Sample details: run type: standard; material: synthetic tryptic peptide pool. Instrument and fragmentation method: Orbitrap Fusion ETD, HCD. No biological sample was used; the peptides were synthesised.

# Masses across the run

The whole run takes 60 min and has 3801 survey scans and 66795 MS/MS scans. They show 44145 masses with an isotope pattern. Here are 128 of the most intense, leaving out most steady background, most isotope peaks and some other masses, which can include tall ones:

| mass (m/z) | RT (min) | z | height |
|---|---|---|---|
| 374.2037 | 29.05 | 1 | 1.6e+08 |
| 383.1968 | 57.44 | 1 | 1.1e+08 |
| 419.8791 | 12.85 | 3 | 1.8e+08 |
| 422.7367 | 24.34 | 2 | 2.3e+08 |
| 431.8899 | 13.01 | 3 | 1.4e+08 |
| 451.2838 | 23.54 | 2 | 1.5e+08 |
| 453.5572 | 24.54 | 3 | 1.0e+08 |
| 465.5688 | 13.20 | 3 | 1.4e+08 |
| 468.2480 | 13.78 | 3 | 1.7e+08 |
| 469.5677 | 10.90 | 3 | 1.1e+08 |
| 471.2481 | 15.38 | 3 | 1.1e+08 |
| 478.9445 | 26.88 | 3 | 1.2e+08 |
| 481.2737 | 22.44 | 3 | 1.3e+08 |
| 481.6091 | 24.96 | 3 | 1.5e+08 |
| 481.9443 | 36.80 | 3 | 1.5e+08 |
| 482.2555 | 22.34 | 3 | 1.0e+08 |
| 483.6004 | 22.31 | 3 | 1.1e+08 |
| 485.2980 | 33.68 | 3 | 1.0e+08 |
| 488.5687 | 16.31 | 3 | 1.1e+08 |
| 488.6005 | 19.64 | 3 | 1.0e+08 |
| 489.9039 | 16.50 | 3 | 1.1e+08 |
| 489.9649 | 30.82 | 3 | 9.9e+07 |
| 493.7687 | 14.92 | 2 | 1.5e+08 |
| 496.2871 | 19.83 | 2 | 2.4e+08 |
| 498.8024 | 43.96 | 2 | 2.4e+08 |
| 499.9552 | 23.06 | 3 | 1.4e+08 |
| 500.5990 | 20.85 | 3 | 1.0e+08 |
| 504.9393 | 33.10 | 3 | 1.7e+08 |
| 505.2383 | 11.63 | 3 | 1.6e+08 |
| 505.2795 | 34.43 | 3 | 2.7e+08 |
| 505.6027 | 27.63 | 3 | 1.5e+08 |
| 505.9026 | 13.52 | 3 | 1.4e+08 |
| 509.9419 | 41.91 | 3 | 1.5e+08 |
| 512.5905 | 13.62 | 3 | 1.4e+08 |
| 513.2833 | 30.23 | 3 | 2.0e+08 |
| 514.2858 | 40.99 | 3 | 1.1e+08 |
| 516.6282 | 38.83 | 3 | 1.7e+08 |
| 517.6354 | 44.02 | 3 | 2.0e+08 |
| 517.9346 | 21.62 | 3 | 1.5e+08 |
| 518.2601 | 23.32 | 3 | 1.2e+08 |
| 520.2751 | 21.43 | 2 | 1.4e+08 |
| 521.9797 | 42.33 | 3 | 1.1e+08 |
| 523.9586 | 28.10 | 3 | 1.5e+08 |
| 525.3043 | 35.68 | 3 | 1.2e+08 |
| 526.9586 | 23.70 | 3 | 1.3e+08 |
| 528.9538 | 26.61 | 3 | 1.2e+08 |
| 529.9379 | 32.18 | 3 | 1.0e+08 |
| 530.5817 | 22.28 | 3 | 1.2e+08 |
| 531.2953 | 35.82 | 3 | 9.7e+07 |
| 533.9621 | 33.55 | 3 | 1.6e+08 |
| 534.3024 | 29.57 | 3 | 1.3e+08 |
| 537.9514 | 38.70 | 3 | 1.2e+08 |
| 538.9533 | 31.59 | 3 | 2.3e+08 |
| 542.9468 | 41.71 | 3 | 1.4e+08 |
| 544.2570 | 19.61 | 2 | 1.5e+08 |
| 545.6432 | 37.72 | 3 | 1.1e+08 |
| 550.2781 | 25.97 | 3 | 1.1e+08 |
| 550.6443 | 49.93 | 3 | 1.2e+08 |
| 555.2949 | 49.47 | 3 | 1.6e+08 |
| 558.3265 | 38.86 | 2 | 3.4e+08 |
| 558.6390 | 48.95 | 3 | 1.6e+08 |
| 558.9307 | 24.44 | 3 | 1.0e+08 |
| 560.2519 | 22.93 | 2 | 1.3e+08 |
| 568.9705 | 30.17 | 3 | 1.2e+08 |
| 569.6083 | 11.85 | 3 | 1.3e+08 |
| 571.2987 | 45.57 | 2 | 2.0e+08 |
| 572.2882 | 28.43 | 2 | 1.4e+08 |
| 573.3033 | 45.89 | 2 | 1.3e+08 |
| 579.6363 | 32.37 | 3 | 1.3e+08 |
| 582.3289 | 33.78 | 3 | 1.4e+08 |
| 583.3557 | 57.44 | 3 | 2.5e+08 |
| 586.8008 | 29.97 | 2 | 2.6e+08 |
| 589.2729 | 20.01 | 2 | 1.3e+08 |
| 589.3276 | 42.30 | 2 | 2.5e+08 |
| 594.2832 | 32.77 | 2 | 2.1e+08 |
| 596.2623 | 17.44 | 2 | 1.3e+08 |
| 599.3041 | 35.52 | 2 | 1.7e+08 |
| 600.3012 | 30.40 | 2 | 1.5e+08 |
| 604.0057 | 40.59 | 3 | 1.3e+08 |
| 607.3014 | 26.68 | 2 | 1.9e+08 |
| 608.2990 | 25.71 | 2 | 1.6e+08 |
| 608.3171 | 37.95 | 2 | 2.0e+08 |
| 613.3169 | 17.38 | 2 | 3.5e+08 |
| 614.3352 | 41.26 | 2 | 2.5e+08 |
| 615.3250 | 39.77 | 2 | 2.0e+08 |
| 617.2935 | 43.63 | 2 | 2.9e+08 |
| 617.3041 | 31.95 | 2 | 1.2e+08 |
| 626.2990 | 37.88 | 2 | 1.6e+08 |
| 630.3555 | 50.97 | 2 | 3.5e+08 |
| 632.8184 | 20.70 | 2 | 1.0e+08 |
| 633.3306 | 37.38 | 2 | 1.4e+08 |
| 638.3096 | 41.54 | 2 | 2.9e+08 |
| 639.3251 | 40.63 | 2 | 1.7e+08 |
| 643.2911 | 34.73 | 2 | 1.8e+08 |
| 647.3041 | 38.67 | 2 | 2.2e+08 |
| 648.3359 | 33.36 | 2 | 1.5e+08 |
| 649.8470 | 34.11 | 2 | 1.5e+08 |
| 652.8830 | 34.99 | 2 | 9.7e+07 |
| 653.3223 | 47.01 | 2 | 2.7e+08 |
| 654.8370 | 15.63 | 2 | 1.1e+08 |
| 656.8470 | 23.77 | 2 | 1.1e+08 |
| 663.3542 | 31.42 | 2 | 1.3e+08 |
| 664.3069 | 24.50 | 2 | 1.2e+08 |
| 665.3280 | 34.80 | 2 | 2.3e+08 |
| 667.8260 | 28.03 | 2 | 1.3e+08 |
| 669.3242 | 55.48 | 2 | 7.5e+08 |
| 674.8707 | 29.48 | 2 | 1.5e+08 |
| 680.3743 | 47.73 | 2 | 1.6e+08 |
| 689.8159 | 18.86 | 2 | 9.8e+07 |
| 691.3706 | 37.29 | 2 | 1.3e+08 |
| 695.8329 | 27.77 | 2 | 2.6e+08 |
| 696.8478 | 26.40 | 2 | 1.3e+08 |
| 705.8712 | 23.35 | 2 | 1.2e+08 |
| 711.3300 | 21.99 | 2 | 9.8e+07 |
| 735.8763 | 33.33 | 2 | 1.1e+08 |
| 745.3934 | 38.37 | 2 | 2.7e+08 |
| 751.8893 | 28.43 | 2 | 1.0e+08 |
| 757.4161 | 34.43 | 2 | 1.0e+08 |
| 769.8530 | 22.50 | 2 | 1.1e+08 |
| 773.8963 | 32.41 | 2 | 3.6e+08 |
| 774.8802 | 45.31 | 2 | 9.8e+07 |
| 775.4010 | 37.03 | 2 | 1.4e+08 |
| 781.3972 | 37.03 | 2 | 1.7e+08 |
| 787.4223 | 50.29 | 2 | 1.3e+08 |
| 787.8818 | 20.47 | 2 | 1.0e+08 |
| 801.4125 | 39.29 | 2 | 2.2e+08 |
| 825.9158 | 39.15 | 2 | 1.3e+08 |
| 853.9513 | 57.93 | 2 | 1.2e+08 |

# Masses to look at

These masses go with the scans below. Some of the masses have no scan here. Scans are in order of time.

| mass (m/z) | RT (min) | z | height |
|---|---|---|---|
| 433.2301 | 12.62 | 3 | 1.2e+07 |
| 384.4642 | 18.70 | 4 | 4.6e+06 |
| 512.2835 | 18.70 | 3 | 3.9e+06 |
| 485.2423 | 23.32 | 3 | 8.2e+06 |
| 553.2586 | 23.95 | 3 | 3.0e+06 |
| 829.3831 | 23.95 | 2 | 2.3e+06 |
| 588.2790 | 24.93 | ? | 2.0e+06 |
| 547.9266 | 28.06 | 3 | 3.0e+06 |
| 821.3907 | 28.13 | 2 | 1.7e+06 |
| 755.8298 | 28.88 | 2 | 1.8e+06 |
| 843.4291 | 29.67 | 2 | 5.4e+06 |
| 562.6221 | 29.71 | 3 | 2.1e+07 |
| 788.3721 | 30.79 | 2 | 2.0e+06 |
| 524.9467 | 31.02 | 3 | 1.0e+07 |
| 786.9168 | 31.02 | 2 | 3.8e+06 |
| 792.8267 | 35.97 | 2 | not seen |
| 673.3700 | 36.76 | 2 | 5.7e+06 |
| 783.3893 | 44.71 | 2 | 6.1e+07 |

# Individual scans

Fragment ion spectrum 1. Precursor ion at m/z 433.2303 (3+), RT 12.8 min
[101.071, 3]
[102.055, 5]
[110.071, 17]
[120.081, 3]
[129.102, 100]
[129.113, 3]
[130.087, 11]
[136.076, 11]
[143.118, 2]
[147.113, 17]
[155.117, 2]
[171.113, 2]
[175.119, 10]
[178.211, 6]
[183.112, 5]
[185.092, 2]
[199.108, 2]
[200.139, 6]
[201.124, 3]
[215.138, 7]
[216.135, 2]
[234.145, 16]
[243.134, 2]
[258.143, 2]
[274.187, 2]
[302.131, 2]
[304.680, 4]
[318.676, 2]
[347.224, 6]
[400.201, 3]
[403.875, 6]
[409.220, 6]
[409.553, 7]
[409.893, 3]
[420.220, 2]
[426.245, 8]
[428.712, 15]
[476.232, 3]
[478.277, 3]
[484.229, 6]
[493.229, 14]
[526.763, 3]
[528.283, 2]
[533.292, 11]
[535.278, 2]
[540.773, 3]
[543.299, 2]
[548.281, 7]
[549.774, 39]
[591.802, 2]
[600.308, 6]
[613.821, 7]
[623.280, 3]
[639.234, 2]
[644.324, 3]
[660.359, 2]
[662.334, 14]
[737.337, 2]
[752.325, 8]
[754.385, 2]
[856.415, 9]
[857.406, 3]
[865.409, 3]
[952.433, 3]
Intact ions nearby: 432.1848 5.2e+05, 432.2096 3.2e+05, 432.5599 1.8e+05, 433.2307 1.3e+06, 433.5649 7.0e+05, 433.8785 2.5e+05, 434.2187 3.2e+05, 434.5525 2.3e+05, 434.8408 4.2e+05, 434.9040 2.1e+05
Interpretation: AKLEGHEGEISK
Confidence in the match: confident
Alternatives: -
Annotation: 102.055 [immonium E], 110.071 [immonium H], 129.102 [y1-H2O], 130.087 [y1-NH3], 147.113 [y1], 183.112 [b2-NH3], 200.139 [b2], 201.124 [int(IS)], 215.138 [int(LE-CO)], 216.135 [y2-H2O], 234.145 [y2], 243.134 [int(LE)], 258.143 [y5-H2O^2], 318.676 [b6^2], 347.224 [y3], 400.201 [y7^2], 409.553 [y11^3], 409.893 [y11^3 isotope], 428.712 [y8^2], 476.232 [b9^2], 484.229 [y9-H2O^2], 493.229 [y9^2], 533.292 [y5], 540.773 [y10-H2O^2], 549.774 [y10^2], 613.821 [y11^2], 644.324 [y6-H2O], 662.334 [y6], 856.415 [y8], 857.406 [y8 isotope]

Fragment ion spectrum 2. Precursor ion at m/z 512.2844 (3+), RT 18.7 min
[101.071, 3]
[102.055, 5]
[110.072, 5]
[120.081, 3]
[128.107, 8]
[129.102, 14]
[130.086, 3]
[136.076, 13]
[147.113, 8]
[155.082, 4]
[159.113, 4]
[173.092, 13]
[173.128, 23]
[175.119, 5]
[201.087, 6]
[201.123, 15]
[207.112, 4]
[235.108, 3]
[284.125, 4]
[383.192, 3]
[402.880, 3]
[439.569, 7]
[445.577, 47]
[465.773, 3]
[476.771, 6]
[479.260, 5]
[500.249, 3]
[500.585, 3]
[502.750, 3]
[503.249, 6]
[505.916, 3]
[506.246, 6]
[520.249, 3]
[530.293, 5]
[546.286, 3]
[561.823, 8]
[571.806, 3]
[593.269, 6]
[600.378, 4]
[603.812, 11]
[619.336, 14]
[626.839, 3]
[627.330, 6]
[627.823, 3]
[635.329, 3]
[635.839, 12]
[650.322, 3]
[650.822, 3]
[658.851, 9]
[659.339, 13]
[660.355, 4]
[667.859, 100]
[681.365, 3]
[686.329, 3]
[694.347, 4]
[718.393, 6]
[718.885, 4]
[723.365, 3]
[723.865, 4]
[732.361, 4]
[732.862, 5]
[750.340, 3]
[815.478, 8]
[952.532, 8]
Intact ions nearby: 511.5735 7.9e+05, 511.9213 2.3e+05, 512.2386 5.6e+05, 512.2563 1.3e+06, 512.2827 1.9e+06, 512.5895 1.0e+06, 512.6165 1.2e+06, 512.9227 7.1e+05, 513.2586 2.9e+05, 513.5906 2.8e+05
Interpretation: VTPDAVHSQLSRPK
Confidence in the match: confident
Alternatives: -
Annotation: 101.071 [immonium Q], 110.072 [immonium H], 129.102 [y1-H2O], 130.086 [y1-NH3], 147.113 [y1], 173.128 [a2], 201.123 [b2], 284.125 [int(PDA)], 383.192 [int(PDAV)], 445.577 [y12^3], 476.771 [y8^2], 479.260 [y13^3], 520.249 [int(PDAVH)], 561.823 [y10^2], 600.378 [y5], 619.336 [y11^2], 658.851 [y12-H2O^2], 659.339 [y12-NH3^2], 667.859 [y12^2], 718.393 [y13^2], 718.885 [y13^2 isotope], 815.478 [y7], 952.532 [y8]

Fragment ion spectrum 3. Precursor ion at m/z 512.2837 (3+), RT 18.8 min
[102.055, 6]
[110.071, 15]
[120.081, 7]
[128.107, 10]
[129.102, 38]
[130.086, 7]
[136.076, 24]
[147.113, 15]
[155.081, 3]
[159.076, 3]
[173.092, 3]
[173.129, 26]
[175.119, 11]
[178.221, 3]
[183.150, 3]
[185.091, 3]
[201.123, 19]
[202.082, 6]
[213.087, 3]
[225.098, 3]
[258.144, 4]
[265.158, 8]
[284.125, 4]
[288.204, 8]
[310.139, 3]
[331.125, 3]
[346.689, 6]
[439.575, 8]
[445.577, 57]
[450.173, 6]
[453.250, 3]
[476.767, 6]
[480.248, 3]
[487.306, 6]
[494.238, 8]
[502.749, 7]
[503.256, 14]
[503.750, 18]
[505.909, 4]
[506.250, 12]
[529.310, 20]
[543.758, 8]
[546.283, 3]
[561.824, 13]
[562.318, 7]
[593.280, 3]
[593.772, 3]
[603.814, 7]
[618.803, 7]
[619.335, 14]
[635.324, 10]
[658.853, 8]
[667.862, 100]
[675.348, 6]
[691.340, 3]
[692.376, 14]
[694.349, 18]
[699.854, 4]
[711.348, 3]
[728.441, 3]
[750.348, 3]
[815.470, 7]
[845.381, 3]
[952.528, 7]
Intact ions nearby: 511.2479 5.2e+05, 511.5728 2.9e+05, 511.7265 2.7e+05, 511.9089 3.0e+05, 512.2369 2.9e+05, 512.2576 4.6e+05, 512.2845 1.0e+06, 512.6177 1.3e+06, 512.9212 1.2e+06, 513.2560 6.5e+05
The same precursor as scan 2 and at about the same time. Recurring here: that scan's y1, y7, y8, y8^2, y10^2, y11^2, y12^2 and y12^3.
Interpretation: VTPDAVHSQLSRPK
Confidence in the match: confident
Alternatives: -
Annotation: 110.071 [immonium H], 129.102 [y1-H2O], 130.086 [y1-NH3], 147.113 [y1], 173.129 [a2], 201.123 [b2], 284.125 [int(PDA)], 445.577 [y12^3], 476.767 [y8^2], 487.306 [y4], 561.824 [y10^2], 562.318 [y10^2 isotope], 619.335 [y11^2], 658.853 [y12-H2O^2], 667.862 [y12^2], 728.441 [y6], 815.470 [y7], 952.528 [y8]

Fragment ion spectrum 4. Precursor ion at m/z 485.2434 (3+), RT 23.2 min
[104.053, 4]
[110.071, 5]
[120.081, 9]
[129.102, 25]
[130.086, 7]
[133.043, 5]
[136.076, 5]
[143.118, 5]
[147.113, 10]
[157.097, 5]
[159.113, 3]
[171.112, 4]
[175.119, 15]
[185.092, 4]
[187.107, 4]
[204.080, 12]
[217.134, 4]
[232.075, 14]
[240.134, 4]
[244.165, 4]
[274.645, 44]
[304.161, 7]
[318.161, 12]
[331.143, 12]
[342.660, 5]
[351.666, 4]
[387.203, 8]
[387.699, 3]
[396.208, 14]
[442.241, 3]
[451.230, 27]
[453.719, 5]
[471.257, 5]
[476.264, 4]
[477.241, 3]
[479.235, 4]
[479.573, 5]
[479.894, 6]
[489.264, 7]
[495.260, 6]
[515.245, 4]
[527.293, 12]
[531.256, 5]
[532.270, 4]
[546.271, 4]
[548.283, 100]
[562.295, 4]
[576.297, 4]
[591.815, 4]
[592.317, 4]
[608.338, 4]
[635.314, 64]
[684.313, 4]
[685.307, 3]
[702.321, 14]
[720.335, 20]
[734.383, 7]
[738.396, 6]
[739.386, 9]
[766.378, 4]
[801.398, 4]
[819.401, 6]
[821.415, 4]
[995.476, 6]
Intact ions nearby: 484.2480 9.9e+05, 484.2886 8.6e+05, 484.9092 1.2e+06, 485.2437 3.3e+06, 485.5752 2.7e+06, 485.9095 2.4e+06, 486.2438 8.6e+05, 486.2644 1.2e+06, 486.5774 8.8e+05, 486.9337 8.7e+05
Interpretation: C(+57.02)AVKSSSVSPFER
Confidence in the match: confident
Alternatives: -
Annotation: 120.081 [immonium F], 133.043 [a1], 143.118 [int(AV-CO)], 157.097 [int(SP-CO)], 159.113 [int(SV-CO)], 171.112 [int(AV)], 175.119 [y1], 185.092 [int(SP)], 187.107 [int(SV)], 204.080 [a2], 232.075 [b2], 274.645 [y4^2], 304.161 [y2], 318.161 [y5^2], 331.143 [b3], 351.666 [b7-H2O^2], 451.230 [y3], 453.719 [b9^2], 479.235 [precursor-H2O^3], 479.573 [precursor-H2O^3 isotope], 531.256 [y4-NH3], 546.271 [b5], 548.283 [y4], 562.295 [y10^2], 635.314 [y5], 702.321 [b7-H2O], 720.335 [b7], 734.383 [y6], 801.398 [b8-H2O], 819.401 [b8], 821.415 [y7], 995.476 [y9]

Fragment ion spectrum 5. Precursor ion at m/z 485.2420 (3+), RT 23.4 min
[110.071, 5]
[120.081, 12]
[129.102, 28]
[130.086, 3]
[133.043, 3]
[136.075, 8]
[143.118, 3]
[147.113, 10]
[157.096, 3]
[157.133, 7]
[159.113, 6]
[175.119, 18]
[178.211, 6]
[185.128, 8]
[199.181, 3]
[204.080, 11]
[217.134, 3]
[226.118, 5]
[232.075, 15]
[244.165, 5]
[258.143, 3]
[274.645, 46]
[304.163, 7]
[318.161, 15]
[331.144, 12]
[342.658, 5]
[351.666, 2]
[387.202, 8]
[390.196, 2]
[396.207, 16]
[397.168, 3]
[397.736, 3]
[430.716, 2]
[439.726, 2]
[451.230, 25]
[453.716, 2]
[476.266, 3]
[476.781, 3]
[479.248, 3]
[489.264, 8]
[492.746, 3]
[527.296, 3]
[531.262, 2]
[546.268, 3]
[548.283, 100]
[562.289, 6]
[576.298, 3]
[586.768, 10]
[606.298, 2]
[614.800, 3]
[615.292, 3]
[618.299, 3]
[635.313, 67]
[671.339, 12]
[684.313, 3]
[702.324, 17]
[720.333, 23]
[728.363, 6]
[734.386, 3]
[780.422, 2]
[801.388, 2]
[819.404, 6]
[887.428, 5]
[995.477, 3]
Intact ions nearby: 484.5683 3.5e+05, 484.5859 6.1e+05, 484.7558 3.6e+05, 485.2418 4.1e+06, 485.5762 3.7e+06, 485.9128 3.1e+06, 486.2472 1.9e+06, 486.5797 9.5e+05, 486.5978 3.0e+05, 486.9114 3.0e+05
Same precursor as scan 4 and at about the same time. The peaks in common include that scan's y3, y4, y4^2, y5, y5^2, y6, y9 and y10^2.
Interpretation: C(+57.02)AVKSSSVSPFER
Confidence in the match: confident
Alternatives: -
Annotation: 120.081 [immonium F], 133.043 [a1], 175.119 [y1], 204.080 [a2], 226.118 [y3^2], 232.075 [b2], 274.645 [y4^2], 304.163 [y2], 318.161 [y5^2], 331.144 [b3], 351.666 [b7-H2O^2], 390.196 [int(KSSS)], 451.230 [y3], 453.716 [b9^2], 531.262 [y4-NH3], 546.268 [b5], 548.283 [y4], 562.289 [y10^2], 615.292 [b6-H2O], 635.313 [y5], 702.324 [b7-H2O], 720.333 [b7], 734.386 [y6], 801.388 [b8-H2O], 819.404 [b8], 995.477 [y9]

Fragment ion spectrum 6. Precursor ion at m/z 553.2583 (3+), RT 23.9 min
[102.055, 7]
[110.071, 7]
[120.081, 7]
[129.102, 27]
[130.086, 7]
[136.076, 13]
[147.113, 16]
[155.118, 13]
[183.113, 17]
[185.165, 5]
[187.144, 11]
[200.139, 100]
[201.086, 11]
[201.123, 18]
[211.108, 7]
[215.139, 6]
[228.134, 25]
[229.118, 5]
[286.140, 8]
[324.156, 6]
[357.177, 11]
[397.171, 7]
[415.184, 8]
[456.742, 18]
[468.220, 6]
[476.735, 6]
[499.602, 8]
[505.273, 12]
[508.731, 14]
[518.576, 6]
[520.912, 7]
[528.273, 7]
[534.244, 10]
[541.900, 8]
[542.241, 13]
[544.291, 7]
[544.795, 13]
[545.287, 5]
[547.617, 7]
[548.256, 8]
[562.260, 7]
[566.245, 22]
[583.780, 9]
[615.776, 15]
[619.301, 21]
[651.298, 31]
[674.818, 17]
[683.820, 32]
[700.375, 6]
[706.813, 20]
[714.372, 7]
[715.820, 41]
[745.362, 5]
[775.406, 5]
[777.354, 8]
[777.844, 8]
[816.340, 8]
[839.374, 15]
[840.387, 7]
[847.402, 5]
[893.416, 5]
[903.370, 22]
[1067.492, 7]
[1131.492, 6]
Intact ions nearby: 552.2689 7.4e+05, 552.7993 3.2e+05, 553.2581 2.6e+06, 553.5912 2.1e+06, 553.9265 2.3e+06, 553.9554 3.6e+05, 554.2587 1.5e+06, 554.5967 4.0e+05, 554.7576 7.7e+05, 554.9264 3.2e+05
Interpretation: NLEAVDISSKC(+57.02)M(+15.99)M(+15.99)K
Confidence in the match: confident
Alternatives: -
Annotation: 102.055 [immonium E], 129.102 [y1-H2O], 130.086 [y1-NH3], 147.113 [y1], 183.113 [int(IS-H2O)], 200.139 [a2], 201.086 [int(EA)], 201.123 [int(IS)], 211.108 [b2-NH3], 228.134 [b2], 229.118 [int(DI)], 286.140 [int(AVD)], 357.177 [b3], 415.184 [int(EAVD)], 476.735 [y8-CH4SO^2], 508.731 [y8^2], 534.244 [y9-CH4SO^2], 566.245 [y9^2], 583.780 [y10-CH4SO^2], 615.776 [y10^2], 619.301 [y11-CH4SO^2], 651.298 [y11^2], 683.820 [y12-CH4SO^2], 706.813 [y12-H2O^2], 715.820 [y12^2], 816.340 [y6], 839.374 [y7-CH4SO], 840.387 [y7-CH4SO isotope], 903.370 [y7], 1067.492 [y9-CH4SO], 1131.492 [y9]

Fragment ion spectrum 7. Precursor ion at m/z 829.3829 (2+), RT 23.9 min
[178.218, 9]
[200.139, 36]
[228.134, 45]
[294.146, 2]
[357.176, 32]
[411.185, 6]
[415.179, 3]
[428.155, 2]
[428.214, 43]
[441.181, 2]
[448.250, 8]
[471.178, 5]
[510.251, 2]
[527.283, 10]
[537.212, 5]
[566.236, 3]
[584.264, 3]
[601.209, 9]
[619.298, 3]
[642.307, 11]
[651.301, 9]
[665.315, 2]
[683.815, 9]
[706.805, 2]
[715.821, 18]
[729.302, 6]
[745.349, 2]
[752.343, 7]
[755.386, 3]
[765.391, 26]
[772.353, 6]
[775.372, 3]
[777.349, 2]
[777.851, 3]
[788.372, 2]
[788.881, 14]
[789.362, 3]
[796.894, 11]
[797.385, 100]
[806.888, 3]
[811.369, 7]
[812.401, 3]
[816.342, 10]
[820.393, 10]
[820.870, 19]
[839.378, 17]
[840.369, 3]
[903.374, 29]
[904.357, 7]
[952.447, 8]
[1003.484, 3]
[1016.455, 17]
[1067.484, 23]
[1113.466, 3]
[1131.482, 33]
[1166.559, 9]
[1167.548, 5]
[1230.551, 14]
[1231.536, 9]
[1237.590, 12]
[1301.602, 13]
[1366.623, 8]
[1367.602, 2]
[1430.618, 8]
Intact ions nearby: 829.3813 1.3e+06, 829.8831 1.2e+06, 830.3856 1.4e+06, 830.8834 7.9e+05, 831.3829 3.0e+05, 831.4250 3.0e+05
The same neutral mass as scan 6, at another charge and at about the same time. Shared peaks include scan 6's b2, b3, y6, y7, y9, y9^2, y11^2 and y12^2.
Interpretation: NLEAVDISSKC(+57.02)M(+15.99)M(+15.99)K
Confidence in the match: confident
Alternatives: -
Annotation: 200.139 [a2], 228.134 [b2], 294.146 [y2], 357.176 [b3], 411.185 [b4-NH3], 415.179 [int(EAVD)], 428.214 [b4], 441.181 [y3], 510.251 [b5-NH3], 527.283 [b5], 537.212 [y4-CH4SO], 566.236 [y9^2], 601.209 [y4], 619.298 [y11-CH4SO^2], 642.307 [b6], 651.301 [y11^2], 665.315 [y5-CH4SO], 683.815 [y12-CH4SO^2], 706.805 [y12-H2O^2], 715.821 [y12^2], 729.302 [y5], 752.343 [y6-CH4SO], 755.386 [b7], 772.353 [y13^2], 797.385 [precursor-CH4SO^2], 816.342 [y6], 820.393 [precursor-H2O^2], 820.870 [precursor-NH3^2], 839.378 [y7-CH4SO], 840.369 [y7-CH4SO isotope], 903.374 [y7], 952.447 [y8-CH4SO], 1016.455 [y8], 1067.484 [y9-CH4SO], 1113.466 [y9-H2O], 1131.482 [y9], 1166.559 [y10-CH4SO], 1167.548 [y10-CH4SO isotope], 1230.551 [y10], 1231.536 [y10 isotope], 1237.590 [y11-CH4SO], 1301.602 [y11], 1366.623 [y12-CH4SO], 1430.618 [y12]

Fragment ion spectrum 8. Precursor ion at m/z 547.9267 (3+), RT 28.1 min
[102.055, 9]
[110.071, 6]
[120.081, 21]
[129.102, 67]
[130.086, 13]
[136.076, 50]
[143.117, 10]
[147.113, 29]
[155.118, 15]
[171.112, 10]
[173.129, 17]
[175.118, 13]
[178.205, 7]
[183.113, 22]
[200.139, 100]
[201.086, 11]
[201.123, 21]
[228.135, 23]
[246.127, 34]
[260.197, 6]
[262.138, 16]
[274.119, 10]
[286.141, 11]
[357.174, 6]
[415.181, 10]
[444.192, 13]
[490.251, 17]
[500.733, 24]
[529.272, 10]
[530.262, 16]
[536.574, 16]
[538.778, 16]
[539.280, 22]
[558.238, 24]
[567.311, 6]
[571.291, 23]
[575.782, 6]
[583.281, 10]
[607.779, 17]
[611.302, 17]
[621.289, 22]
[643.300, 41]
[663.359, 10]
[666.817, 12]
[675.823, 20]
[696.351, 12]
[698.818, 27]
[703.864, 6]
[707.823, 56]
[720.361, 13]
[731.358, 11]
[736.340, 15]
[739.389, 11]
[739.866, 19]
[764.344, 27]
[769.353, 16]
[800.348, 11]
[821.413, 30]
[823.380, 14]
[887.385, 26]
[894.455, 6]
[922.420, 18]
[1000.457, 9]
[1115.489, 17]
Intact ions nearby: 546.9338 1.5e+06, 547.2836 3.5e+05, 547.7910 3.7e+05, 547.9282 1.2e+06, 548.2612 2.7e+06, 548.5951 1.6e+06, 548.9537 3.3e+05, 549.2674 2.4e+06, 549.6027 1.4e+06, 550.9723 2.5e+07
Against scan 7, this peptide measures about 15.99 Da lighter. Shared peaks include scan 7's b2 and b3. Moved by the same mass, divided by the ion's charge: that scan's y6 to 800.348, y7 to 887.385, y8 to 1000.457, y9 to 1115.489, y9^2 to 558.238.
Interpretation: NLEAVDISSKC(+57.02)M(+15.99)MK
Confidence in the match: tentative
Alternatives: NLEAVDISSKC(+57.02)MM(+15.99)K (tentative)
Localization is not certain.
Annotation, assuming the first: 102.055 [immonium E], 129.102 [y1-H2O], 130.086 [y1-NH3], 147.113 [y1], 200.139 [a2], 228.135 [b2], 286.141 [int(AVD)], 357.174 [b3], 415.181 [int(EAVD)], 444.192 [y7^2], 500.733 [y8^2], 529.272 [b10^2], 558.238 [y9^2], 575.782 [y10-CH4SO^2], 607.779 [y10^2], 611.302 [y11-CH4SO^2], 643.300 [y11^2], 675.823 [y12-CH4SO^2], 698.818 [y12-H2O^2], 707.823 [y12^2], 736.340 [y6-CH4SO], 800.348 [y6], 823.380 [y7-CH4SO], 887.385 [y7], 1000.457 [y8], 1115.489 [y9]

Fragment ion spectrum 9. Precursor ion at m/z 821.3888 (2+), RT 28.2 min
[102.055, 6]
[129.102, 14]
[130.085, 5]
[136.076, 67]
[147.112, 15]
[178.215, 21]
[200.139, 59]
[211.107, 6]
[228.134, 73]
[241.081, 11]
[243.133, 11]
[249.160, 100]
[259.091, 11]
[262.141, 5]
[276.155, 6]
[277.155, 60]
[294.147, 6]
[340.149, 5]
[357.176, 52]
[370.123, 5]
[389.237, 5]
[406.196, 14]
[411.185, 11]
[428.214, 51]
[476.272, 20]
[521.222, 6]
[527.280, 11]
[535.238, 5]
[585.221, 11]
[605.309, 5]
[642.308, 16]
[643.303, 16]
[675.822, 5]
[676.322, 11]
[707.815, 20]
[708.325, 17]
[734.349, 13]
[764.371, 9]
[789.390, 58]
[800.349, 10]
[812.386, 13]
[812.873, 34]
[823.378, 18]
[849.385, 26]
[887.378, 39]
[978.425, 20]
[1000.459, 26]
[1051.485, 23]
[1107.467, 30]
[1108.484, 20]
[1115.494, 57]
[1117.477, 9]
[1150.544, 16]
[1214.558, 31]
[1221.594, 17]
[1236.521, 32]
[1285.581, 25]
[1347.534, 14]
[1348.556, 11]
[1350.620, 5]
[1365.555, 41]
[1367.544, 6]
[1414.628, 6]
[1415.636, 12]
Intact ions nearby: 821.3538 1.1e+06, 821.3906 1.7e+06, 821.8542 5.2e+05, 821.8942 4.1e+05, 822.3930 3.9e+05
Against scan 7, this peptide measures about 15.99 Da lighter. The peaks in common include that scan's b2, b3, b4, b5, b6 and y2. Shifted by that mass: scan 7's y4 to 585.221, y6 to 800.349, y7 to 887.378, y8 to 1000.459, y9 to 1115.494.
Interpretation: NLEAVDISSKC(+57.02)MM(+15.99)K
Confidence in the match: leaning
Alternatives: NLEAVDISSKC(+57.02)M(+15.99)MK (doubtful)
Localization is not certain.
Annotation, assuming the first: 102.055 [immonium E], 129.102 [y1-H2O], 130.085 [y1-NH3], 147.112 [y1], 200.139 [a2], 211.107 [b2-NH3], 228.134 [b2], 243.133 [int(LE)], 294.147 [y2], 340.149 [b3-NH3], 357.176 [b3], 411.185 [b4-NH3], 428.214 [b4], 521.222 [y4-CH4SO], 527.280 [b5], 585.221 [y4], 642.308 [b6], 643.303 [y11^2], 675.822 [y12-CH4SO^2], 707.815 [y12^2], 708.325 [y12^2 isotope], 764.371 [y13^2], 789.390 [precursor-CH4SO^2], 800.349 [y6], 812.386 [precursor-H2O^2], 812.873 [precursor-NH3^2], 823.378 [y7-CH4SO], 887.378 [y7], 1000.459 [y8], 1051.485 [y9-CH4SO], 1115.494 [y9], 1150.544 [y10-CH4SO], 1214.558 [y10], 1221.594 [y11-CH4SO], 1285.581 [y11], 1350.620 [y12-CH4SO], 1414.628 [y12]

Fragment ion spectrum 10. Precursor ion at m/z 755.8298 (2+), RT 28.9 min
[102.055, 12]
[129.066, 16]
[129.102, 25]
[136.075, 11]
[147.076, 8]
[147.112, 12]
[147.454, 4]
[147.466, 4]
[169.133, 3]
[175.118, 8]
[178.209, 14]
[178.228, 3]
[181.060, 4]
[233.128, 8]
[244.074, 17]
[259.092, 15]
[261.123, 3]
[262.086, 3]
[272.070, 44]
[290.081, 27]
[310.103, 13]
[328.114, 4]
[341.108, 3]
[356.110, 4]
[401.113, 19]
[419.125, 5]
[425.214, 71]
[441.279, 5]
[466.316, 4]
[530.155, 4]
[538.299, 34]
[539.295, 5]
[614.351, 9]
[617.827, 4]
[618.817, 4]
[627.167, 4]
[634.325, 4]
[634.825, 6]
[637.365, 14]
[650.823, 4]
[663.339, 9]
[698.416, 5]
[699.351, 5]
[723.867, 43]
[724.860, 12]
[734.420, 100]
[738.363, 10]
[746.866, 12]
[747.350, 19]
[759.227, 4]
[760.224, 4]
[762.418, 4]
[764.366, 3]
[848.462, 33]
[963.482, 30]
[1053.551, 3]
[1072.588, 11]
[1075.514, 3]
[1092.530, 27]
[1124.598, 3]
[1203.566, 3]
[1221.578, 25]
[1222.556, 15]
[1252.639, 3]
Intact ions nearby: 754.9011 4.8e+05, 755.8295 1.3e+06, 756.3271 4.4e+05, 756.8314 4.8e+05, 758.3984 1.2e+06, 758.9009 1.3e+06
Interpretation: EC(+57.02)EEDNPVIRSY
Confidence in the match: confident
Alternatives: -
Annotation: 102.055 [a1], 136.075 [immonium Y], 259.092 [int(EE)], 262.086 [a2], 272.070 [b2-H2O], 290.081 [b2], 401.113 [b3-H2O], 419.125 [b3], 425.214 [y3], 466.316 [int(PVIR)], 530.155 [b4-H2O], 538.299 [y4], 539.295 [y4 isotope], 637.365 [y5], 734.420 [y6], 759.227 [b6-H2O], 848.462 [y7], 963.482 [y8], 1075.514 [y9-NH3], 1092.530 [y9], 1203.566 [y10-H2O], 1221.578 [y10]

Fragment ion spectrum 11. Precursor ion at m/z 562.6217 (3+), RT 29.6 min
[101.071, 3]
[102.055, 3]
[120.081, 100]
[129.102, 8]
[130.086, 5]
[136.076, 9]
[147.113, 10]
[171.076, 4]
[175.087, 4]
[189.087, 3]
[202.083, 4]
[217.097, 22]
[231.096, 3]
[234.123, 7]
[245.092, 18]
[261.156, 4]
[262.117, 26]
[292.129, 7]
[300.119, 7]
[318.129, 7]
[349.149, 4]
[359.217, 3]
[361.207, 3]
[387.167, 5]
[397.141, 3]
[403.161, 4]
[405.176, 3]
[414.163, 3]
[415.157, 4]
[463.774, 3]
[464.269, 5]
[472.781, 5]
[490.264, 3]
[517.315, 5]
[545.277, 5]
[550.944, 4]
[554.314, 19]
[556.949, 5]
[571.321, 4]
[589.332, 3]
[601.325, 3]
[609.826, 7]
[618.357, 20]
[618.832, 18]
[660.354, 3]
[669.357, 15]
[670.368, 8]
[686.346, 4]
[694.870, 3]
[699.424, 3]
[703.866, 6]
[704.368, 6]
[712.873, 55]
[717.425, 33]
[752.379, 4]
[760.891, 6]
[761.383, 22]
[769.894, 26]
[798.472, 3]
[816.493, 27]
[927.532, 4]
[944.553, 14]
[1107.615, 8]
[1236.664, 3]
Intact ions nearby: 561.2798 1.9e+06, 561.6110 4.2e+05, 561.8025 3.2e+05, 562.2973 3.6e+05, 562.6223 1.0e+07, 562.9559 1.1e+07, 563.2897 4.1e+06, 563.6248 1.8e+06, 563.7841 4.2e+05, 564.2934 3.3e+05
Interpretation: FNSTEYQVVTRVDK
Confidence in the match: confident
Alternatives: -
Annotation: 101.071 [immonium Q], 102.055 [immonium E], 120.081 [immonium F], 129.102 [y1-H2O], 130.086 [y1-NH3], 136.076 [immonium Y], 147.113 [y1], 171.076 [int(ST-H2O)], 189.087 [int(ST)], 202.083 [int(NS)], 231.096 [int(TE)], 234.123 [a2], 245.092 [b2-NH3], 262.117 [b2], 292.129 [int(YQ)], 300.119 [int(STE-H2O)], 318.129 [int(STE)], 349.149 [b3], 359.217 [y6^2], 361.207 [y3], 463.774 [y8-H2O^2], 464.269 [y8-NH3^2], 472.781 [y8^2], 490.264 [int(YQVV)], 517.315 [y4], 554.314 [y9^2], 556.949 [precursor-NH3^3], 601.325 [y5-NH3], 609.826 [y10-H2O^2], 618.357 [y5], 618.832 [y10^2], 660.354 [y11-H2O^2], 669.357 [y11^2], 717.425 [y6], 760.891 [y13-H2O^2], 769.894 [y13^2], 816.493 [y7], 927.532 [y8-NH3], 944.553 [y8], 1107.615 [y9], 1236.664 [y10]

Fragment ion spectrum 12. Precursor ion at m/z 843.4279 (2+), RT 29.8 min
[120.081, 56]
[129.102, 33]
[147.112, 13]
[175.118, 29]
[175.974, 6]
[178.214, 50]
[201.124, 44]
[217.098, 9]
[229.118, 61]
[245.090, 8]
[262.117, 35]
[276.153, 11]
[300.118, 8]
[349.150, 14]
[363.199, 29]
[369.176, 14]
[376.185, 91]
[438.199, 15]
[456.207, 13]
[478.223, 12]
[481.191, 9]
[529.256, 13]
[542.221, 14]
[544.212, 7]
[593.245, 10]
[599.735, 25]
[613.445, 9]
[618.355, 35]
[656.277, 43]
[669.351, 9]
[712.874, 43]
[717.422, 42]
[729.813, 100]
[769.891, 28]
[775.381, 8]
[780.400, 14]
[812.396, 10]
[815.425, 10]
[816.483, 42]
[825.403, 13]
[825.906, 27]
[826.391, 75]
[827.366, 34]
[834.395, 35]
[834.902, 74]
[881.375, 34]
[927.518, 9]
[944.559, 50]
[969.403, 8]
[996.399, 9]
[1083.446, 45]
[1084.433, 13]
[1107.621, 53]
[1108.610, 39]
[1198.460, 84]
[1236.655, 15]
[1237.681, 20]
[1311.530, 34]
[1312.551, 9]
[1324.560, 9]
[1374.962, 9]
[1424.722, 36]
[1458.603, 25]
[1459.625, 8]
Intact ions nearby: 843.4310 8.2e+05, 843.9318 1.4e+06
Same neutral mass as scan 11, at another charge and at about the same time. Recurring here: scan 11's y5, y6, y7, y8, y9, y10, y11^2 and y13^2.
Interpretation: FNSTEYQVVTRVDK
Confidence in the match: confident
Alternatives: -
Annotation: 120.081 [immonium F], 129.102 [y1-H2O], 147.112 [y1], 245.090 [b2-NH3], 262.117 [b2], 349.150 [b3], 481.191 [int(STEY)], 618.355 [y5], 669.351 [y11^2], 712.874 [b12^2], 717.422 [y6], 769.891 [y13^2], 816.483 [y7], 834.902 [precursor-NH3^2], 927.518 [y8-NH3], 944.559 [y8], 1107.621 [y9], 1108.610 [y9 isotope], 1236.655 [y10], 1424.722 [b12]
Looks chimeric with: DIFLDSDC(+57.02)KDDTSR/2 at m/z 843.87, with 175.118 [y1], 229.118 [b2], 363.199 [y3], 376.185 [b3], 478.223 [y4], 593.245 [y5], 881.375 [y7], 996.399 [y8], 1083.446 [y9], 1198.460 [y10], 1311.530 [y11], 1458.603 [y12]

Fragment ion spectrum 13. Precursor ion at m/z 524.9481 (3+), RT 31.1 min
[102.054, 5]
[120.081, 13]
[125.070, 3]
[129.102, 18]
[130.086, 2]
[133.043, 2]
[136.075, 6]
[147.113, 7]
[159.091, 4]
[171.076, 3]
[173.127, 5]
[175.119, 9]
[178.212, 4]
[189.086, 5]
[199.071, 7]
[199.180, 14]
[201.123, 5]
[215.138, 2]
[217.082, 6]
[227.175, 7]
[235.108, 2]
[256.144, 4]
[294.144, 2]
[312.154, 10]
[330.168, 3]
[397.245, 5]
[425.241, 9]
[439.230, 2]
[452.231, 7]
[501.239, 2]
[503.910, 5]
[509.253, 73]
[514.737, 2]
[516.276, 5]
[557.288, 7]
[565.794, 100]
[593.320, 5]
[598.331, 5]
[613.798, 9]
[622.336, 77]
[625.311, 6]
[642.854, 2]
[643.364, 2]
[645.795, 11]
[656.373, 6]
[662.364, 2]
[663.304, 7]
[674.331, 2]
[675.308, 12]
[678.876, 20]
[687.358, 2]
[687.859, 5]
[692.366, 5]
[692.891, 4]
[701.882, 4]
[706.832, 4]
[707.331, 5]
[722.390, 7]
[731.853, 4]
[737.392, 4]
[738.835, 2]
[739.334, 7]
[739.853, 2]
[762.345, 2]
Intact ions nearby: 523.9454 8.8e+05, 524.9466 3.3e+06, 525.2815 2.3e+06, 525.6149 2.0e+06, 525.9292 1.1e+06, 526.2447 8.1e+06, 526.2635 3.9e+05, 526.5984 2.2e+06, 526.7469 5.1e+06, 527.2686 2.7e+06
Interpretation: ESILINNGSRWAGR
Confidence in the match: confident
Alternatives: -
Annotation: 102.054 [a1], 159.091 [immonium W], 173.127 [int(SI-CO)], 175.119 [y1], 189.086 [a2], 199.071 [b2-H2O], 199.180 [int(IL-CO)], 201.123 [int(SI)], 217.082 [b2], 227.175 [int(IL)], 312.154 [b3-H2O], 330.168 [b3], 425.241 [b4-H2O], 452.231 [y8^2], 509.253 [y9^2], 565.794 [y10^2], 622.336 [y11^2], 678.876 [y12^2], 722.390 [y13^2]

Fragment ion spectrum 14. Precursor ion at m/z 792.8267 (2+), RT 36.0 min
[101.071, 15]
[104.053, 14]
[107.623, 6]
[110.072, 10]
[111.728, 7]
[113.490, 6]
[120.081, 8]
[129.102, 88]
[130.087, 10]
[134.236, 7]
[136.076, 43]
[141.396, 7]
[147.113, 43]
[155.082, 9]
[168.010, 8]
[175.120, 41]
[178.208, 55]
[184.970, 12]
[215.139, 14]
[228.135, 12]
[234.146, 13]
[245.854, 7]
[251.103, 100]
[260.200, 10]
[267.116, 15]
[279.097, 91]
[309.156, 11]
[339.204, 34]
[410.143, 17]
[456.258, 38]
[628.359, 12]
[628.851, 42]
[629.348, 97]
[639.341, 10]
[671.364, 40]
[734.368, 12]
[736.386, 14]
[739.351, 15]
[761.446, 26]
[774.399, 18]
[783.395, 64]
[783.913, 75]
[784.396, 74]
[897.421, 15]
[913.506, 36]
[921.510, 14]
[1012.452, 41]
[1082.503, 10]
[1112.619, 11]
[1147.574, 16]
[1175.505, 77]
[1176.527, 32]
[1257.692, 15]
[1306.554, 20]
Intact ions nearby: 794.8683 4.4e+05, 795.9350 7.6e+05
Interpretation: DYMYDEEYLESK
Confidence in the match: confident
Alternatives: -
Annotation: 104.053 [immonium M], 129.102 [y1-H2O], 130.087 [y1-NH3], 136.076 [immonium Y], 147.113 [y1], 234.146 [y2], 251.103 [a2], 279.097 [b2], 410.143 [b3], 639.341 [y5], 897.421 [y7], 1012.452 [y8], 1175.505 [y9], 1176.527 [y9 isotope], 1306.554 [y10]

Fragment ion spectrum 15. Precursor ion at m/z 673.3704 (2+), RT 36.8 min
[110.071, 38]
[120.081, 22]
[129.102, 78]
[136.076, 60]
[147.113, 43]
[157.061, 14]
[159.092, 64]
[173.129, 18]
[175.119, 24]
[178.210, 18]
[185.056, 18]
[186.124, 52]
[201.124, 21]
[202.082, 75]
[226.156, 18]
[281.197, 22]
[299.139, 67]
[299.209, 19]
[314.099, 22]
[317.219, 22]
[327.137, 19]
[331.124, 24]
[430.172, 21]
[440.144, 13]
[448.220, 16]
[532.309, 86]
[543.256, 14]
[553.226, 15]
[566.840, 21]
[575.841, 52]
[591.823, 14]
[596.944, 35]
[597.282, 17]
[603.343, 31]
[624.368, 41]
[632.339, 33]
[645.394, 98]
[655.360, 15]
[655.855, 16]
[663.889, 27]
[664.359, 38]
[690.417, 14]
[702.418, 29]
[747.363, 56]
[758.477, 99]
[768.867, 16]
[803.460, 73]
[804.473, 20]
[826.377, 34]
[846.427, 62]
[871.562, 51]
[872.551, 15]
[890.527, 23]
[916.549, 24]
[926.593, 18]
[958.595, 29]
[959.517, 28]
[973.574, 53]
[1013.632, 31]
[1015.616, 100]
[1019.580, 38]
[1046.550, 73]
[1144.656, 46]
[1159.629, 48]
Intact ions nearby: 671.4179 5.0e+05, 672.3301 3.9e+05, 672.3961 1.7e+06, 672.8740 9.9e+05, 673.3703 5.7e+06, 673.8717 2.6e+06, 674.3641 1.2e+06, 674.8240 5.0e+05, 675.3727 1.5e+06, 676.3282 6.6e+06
Interpretation: SNEGSLLISQGLK
Confidence in the match: confident
Alternatives: -
Annotation: 129.102 [y1-H2O], 147.113 [y1], 185.056 [b2-NH3], 202.082 [b2], 299.209 [y3-H2O], 314.099 [b3-NH3], 317.219 [y3], 331.124 [b3], 532.309 [y5], 645.394 [y6], 664.359 [precursor-H2O^2], 758.477 [y7], 871.562 [y8], 872.551 [y8 isotope], 958.595 [y9], 1015.616 [y10], 1144.656 [y11]

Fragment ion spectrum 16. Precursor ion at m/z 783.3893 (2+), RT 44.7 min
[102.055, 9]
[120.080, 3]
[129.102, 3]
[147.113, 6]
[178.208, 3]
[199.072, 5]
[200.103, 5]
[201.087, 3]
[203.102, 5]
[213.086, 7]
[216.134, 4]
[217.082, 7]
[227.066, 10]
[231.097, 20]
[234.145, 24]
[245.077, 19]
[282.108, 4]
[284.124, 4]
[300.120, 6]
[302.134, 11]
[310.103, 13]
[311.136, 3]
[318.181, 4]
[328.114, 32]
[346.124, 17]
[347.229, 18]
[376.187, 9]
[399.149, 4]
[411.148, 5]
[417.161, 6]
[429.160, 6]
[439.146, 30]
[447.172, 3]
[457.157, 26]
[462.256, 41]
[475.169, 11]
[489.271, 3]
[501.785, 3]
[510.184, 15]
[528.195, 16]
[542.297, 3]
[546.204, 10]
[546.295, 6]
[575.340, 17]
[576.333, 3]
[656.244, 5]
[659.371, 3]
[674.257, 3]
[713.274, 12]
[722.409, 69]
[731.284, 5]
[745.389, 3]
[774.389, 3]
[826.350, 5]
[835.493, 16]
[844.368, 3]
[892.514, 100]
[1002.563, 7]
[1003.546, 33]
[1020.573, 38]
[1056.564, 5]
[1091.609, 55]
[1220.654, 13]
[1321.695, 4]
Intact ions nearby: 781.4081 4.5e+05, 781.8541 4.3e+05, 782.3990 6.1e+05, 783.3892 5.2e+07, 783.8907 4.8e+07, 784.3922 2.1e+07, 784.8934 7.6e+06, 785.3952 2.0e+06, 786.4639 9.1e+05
Interpretation: EDTEAQGIFIDLSK
Confidence in the match: confident
Alternatives: -
Annotation: 102.055 [a1], 120.080 [immonium F], 129.102 [y1-H2O], 147.113 [y1], 200.103 [int(AQ)], 201.087 [int(EA)], 203.102 [int(TE-CO)], 213.086 [int(TE-H2O)], 216.134 [y2-H2O], 217.082 [a2], 227.066 [b2-H2O], 231.097 [int(TE)], 234.145 [y2], 245.077 [b2], 284.124 [int(TEA-H2O)], 302.134 [int(TEA)], 318.181 [int(GIF)], 328.114 [b3-H2O], 346.124 [b3], 347.229 [y3], 376.187 [int(FID)], 417.161 [int(DTEA)], 447.172 [a4], 457.157 [b4-H2O], 462.256 [y4], 475.169 [b4], 489.271 [int(IFID)], 501.785 [y9-H2O^2], 528.195 [b5-H2O], 546.204 [b5], 575.340 [y5], 674.257 [b6], 713.274 [b7-H2O], 722.409 [y6], 731.284 [b7], 774.389 [precursor-H2O^2], 826.350 [b8-H2O], 835.493 [y7], 844.368 [b8], 892.514 [y8], 1002.563 [y9-H2O], 1003.546 [y9-NH3], 1020.573 [y9], 1091.609 [y10], 1220.654 [y11], 1321.695 [y12]

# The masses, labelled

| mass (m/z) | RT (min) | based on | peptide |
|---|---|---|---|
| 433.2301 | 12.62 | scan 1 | AKLEGHEGEISK |
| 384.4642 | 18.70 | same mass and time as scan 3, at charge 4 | VTPDAVHSQLSRPK |
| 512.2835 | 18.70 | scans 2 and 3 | VTPDAVHSQLSRPK |
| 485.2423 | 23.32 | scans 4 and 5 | C(+57.02)AVKSSSVSPFER |
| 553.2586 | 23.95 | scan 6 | NLEAVDISSKC(+57.02)M(+15.99)M(+15.99)K |
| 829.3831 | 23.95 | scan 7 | NLEAVDISSKC(+57.02)M(+15.99)M(+15.99)K |
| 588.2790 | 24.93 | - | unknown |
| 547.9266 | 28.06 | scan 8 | NLEAVDISSKC(+57.02)M(+15.99)MK (site uncertain) |
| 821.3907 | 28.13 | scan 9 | NLEAVDISSKC(+57.02)MM(+15.99)K (site uncertain) |
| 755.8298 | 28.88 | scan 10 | EC(+57.02)EEDNPVIRSY |
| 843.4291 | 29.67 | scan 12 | FNSTEYQVVTRVDK |
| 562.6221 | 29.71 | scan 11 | FNSTEYQVVTRVDK |
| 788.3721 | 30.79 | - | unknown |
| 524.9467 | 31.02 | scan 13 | ESILINNGSRWAGR |
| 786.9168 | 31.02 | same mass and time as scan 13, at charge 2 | ESILINNGSRWAGR |
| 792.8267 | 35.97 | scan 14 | DYMYDEEYLESK |
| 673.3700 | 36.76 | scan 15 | SNEGSLLISQGLK |
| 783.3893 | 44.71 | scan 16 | EDTEAQGIFIDLSK |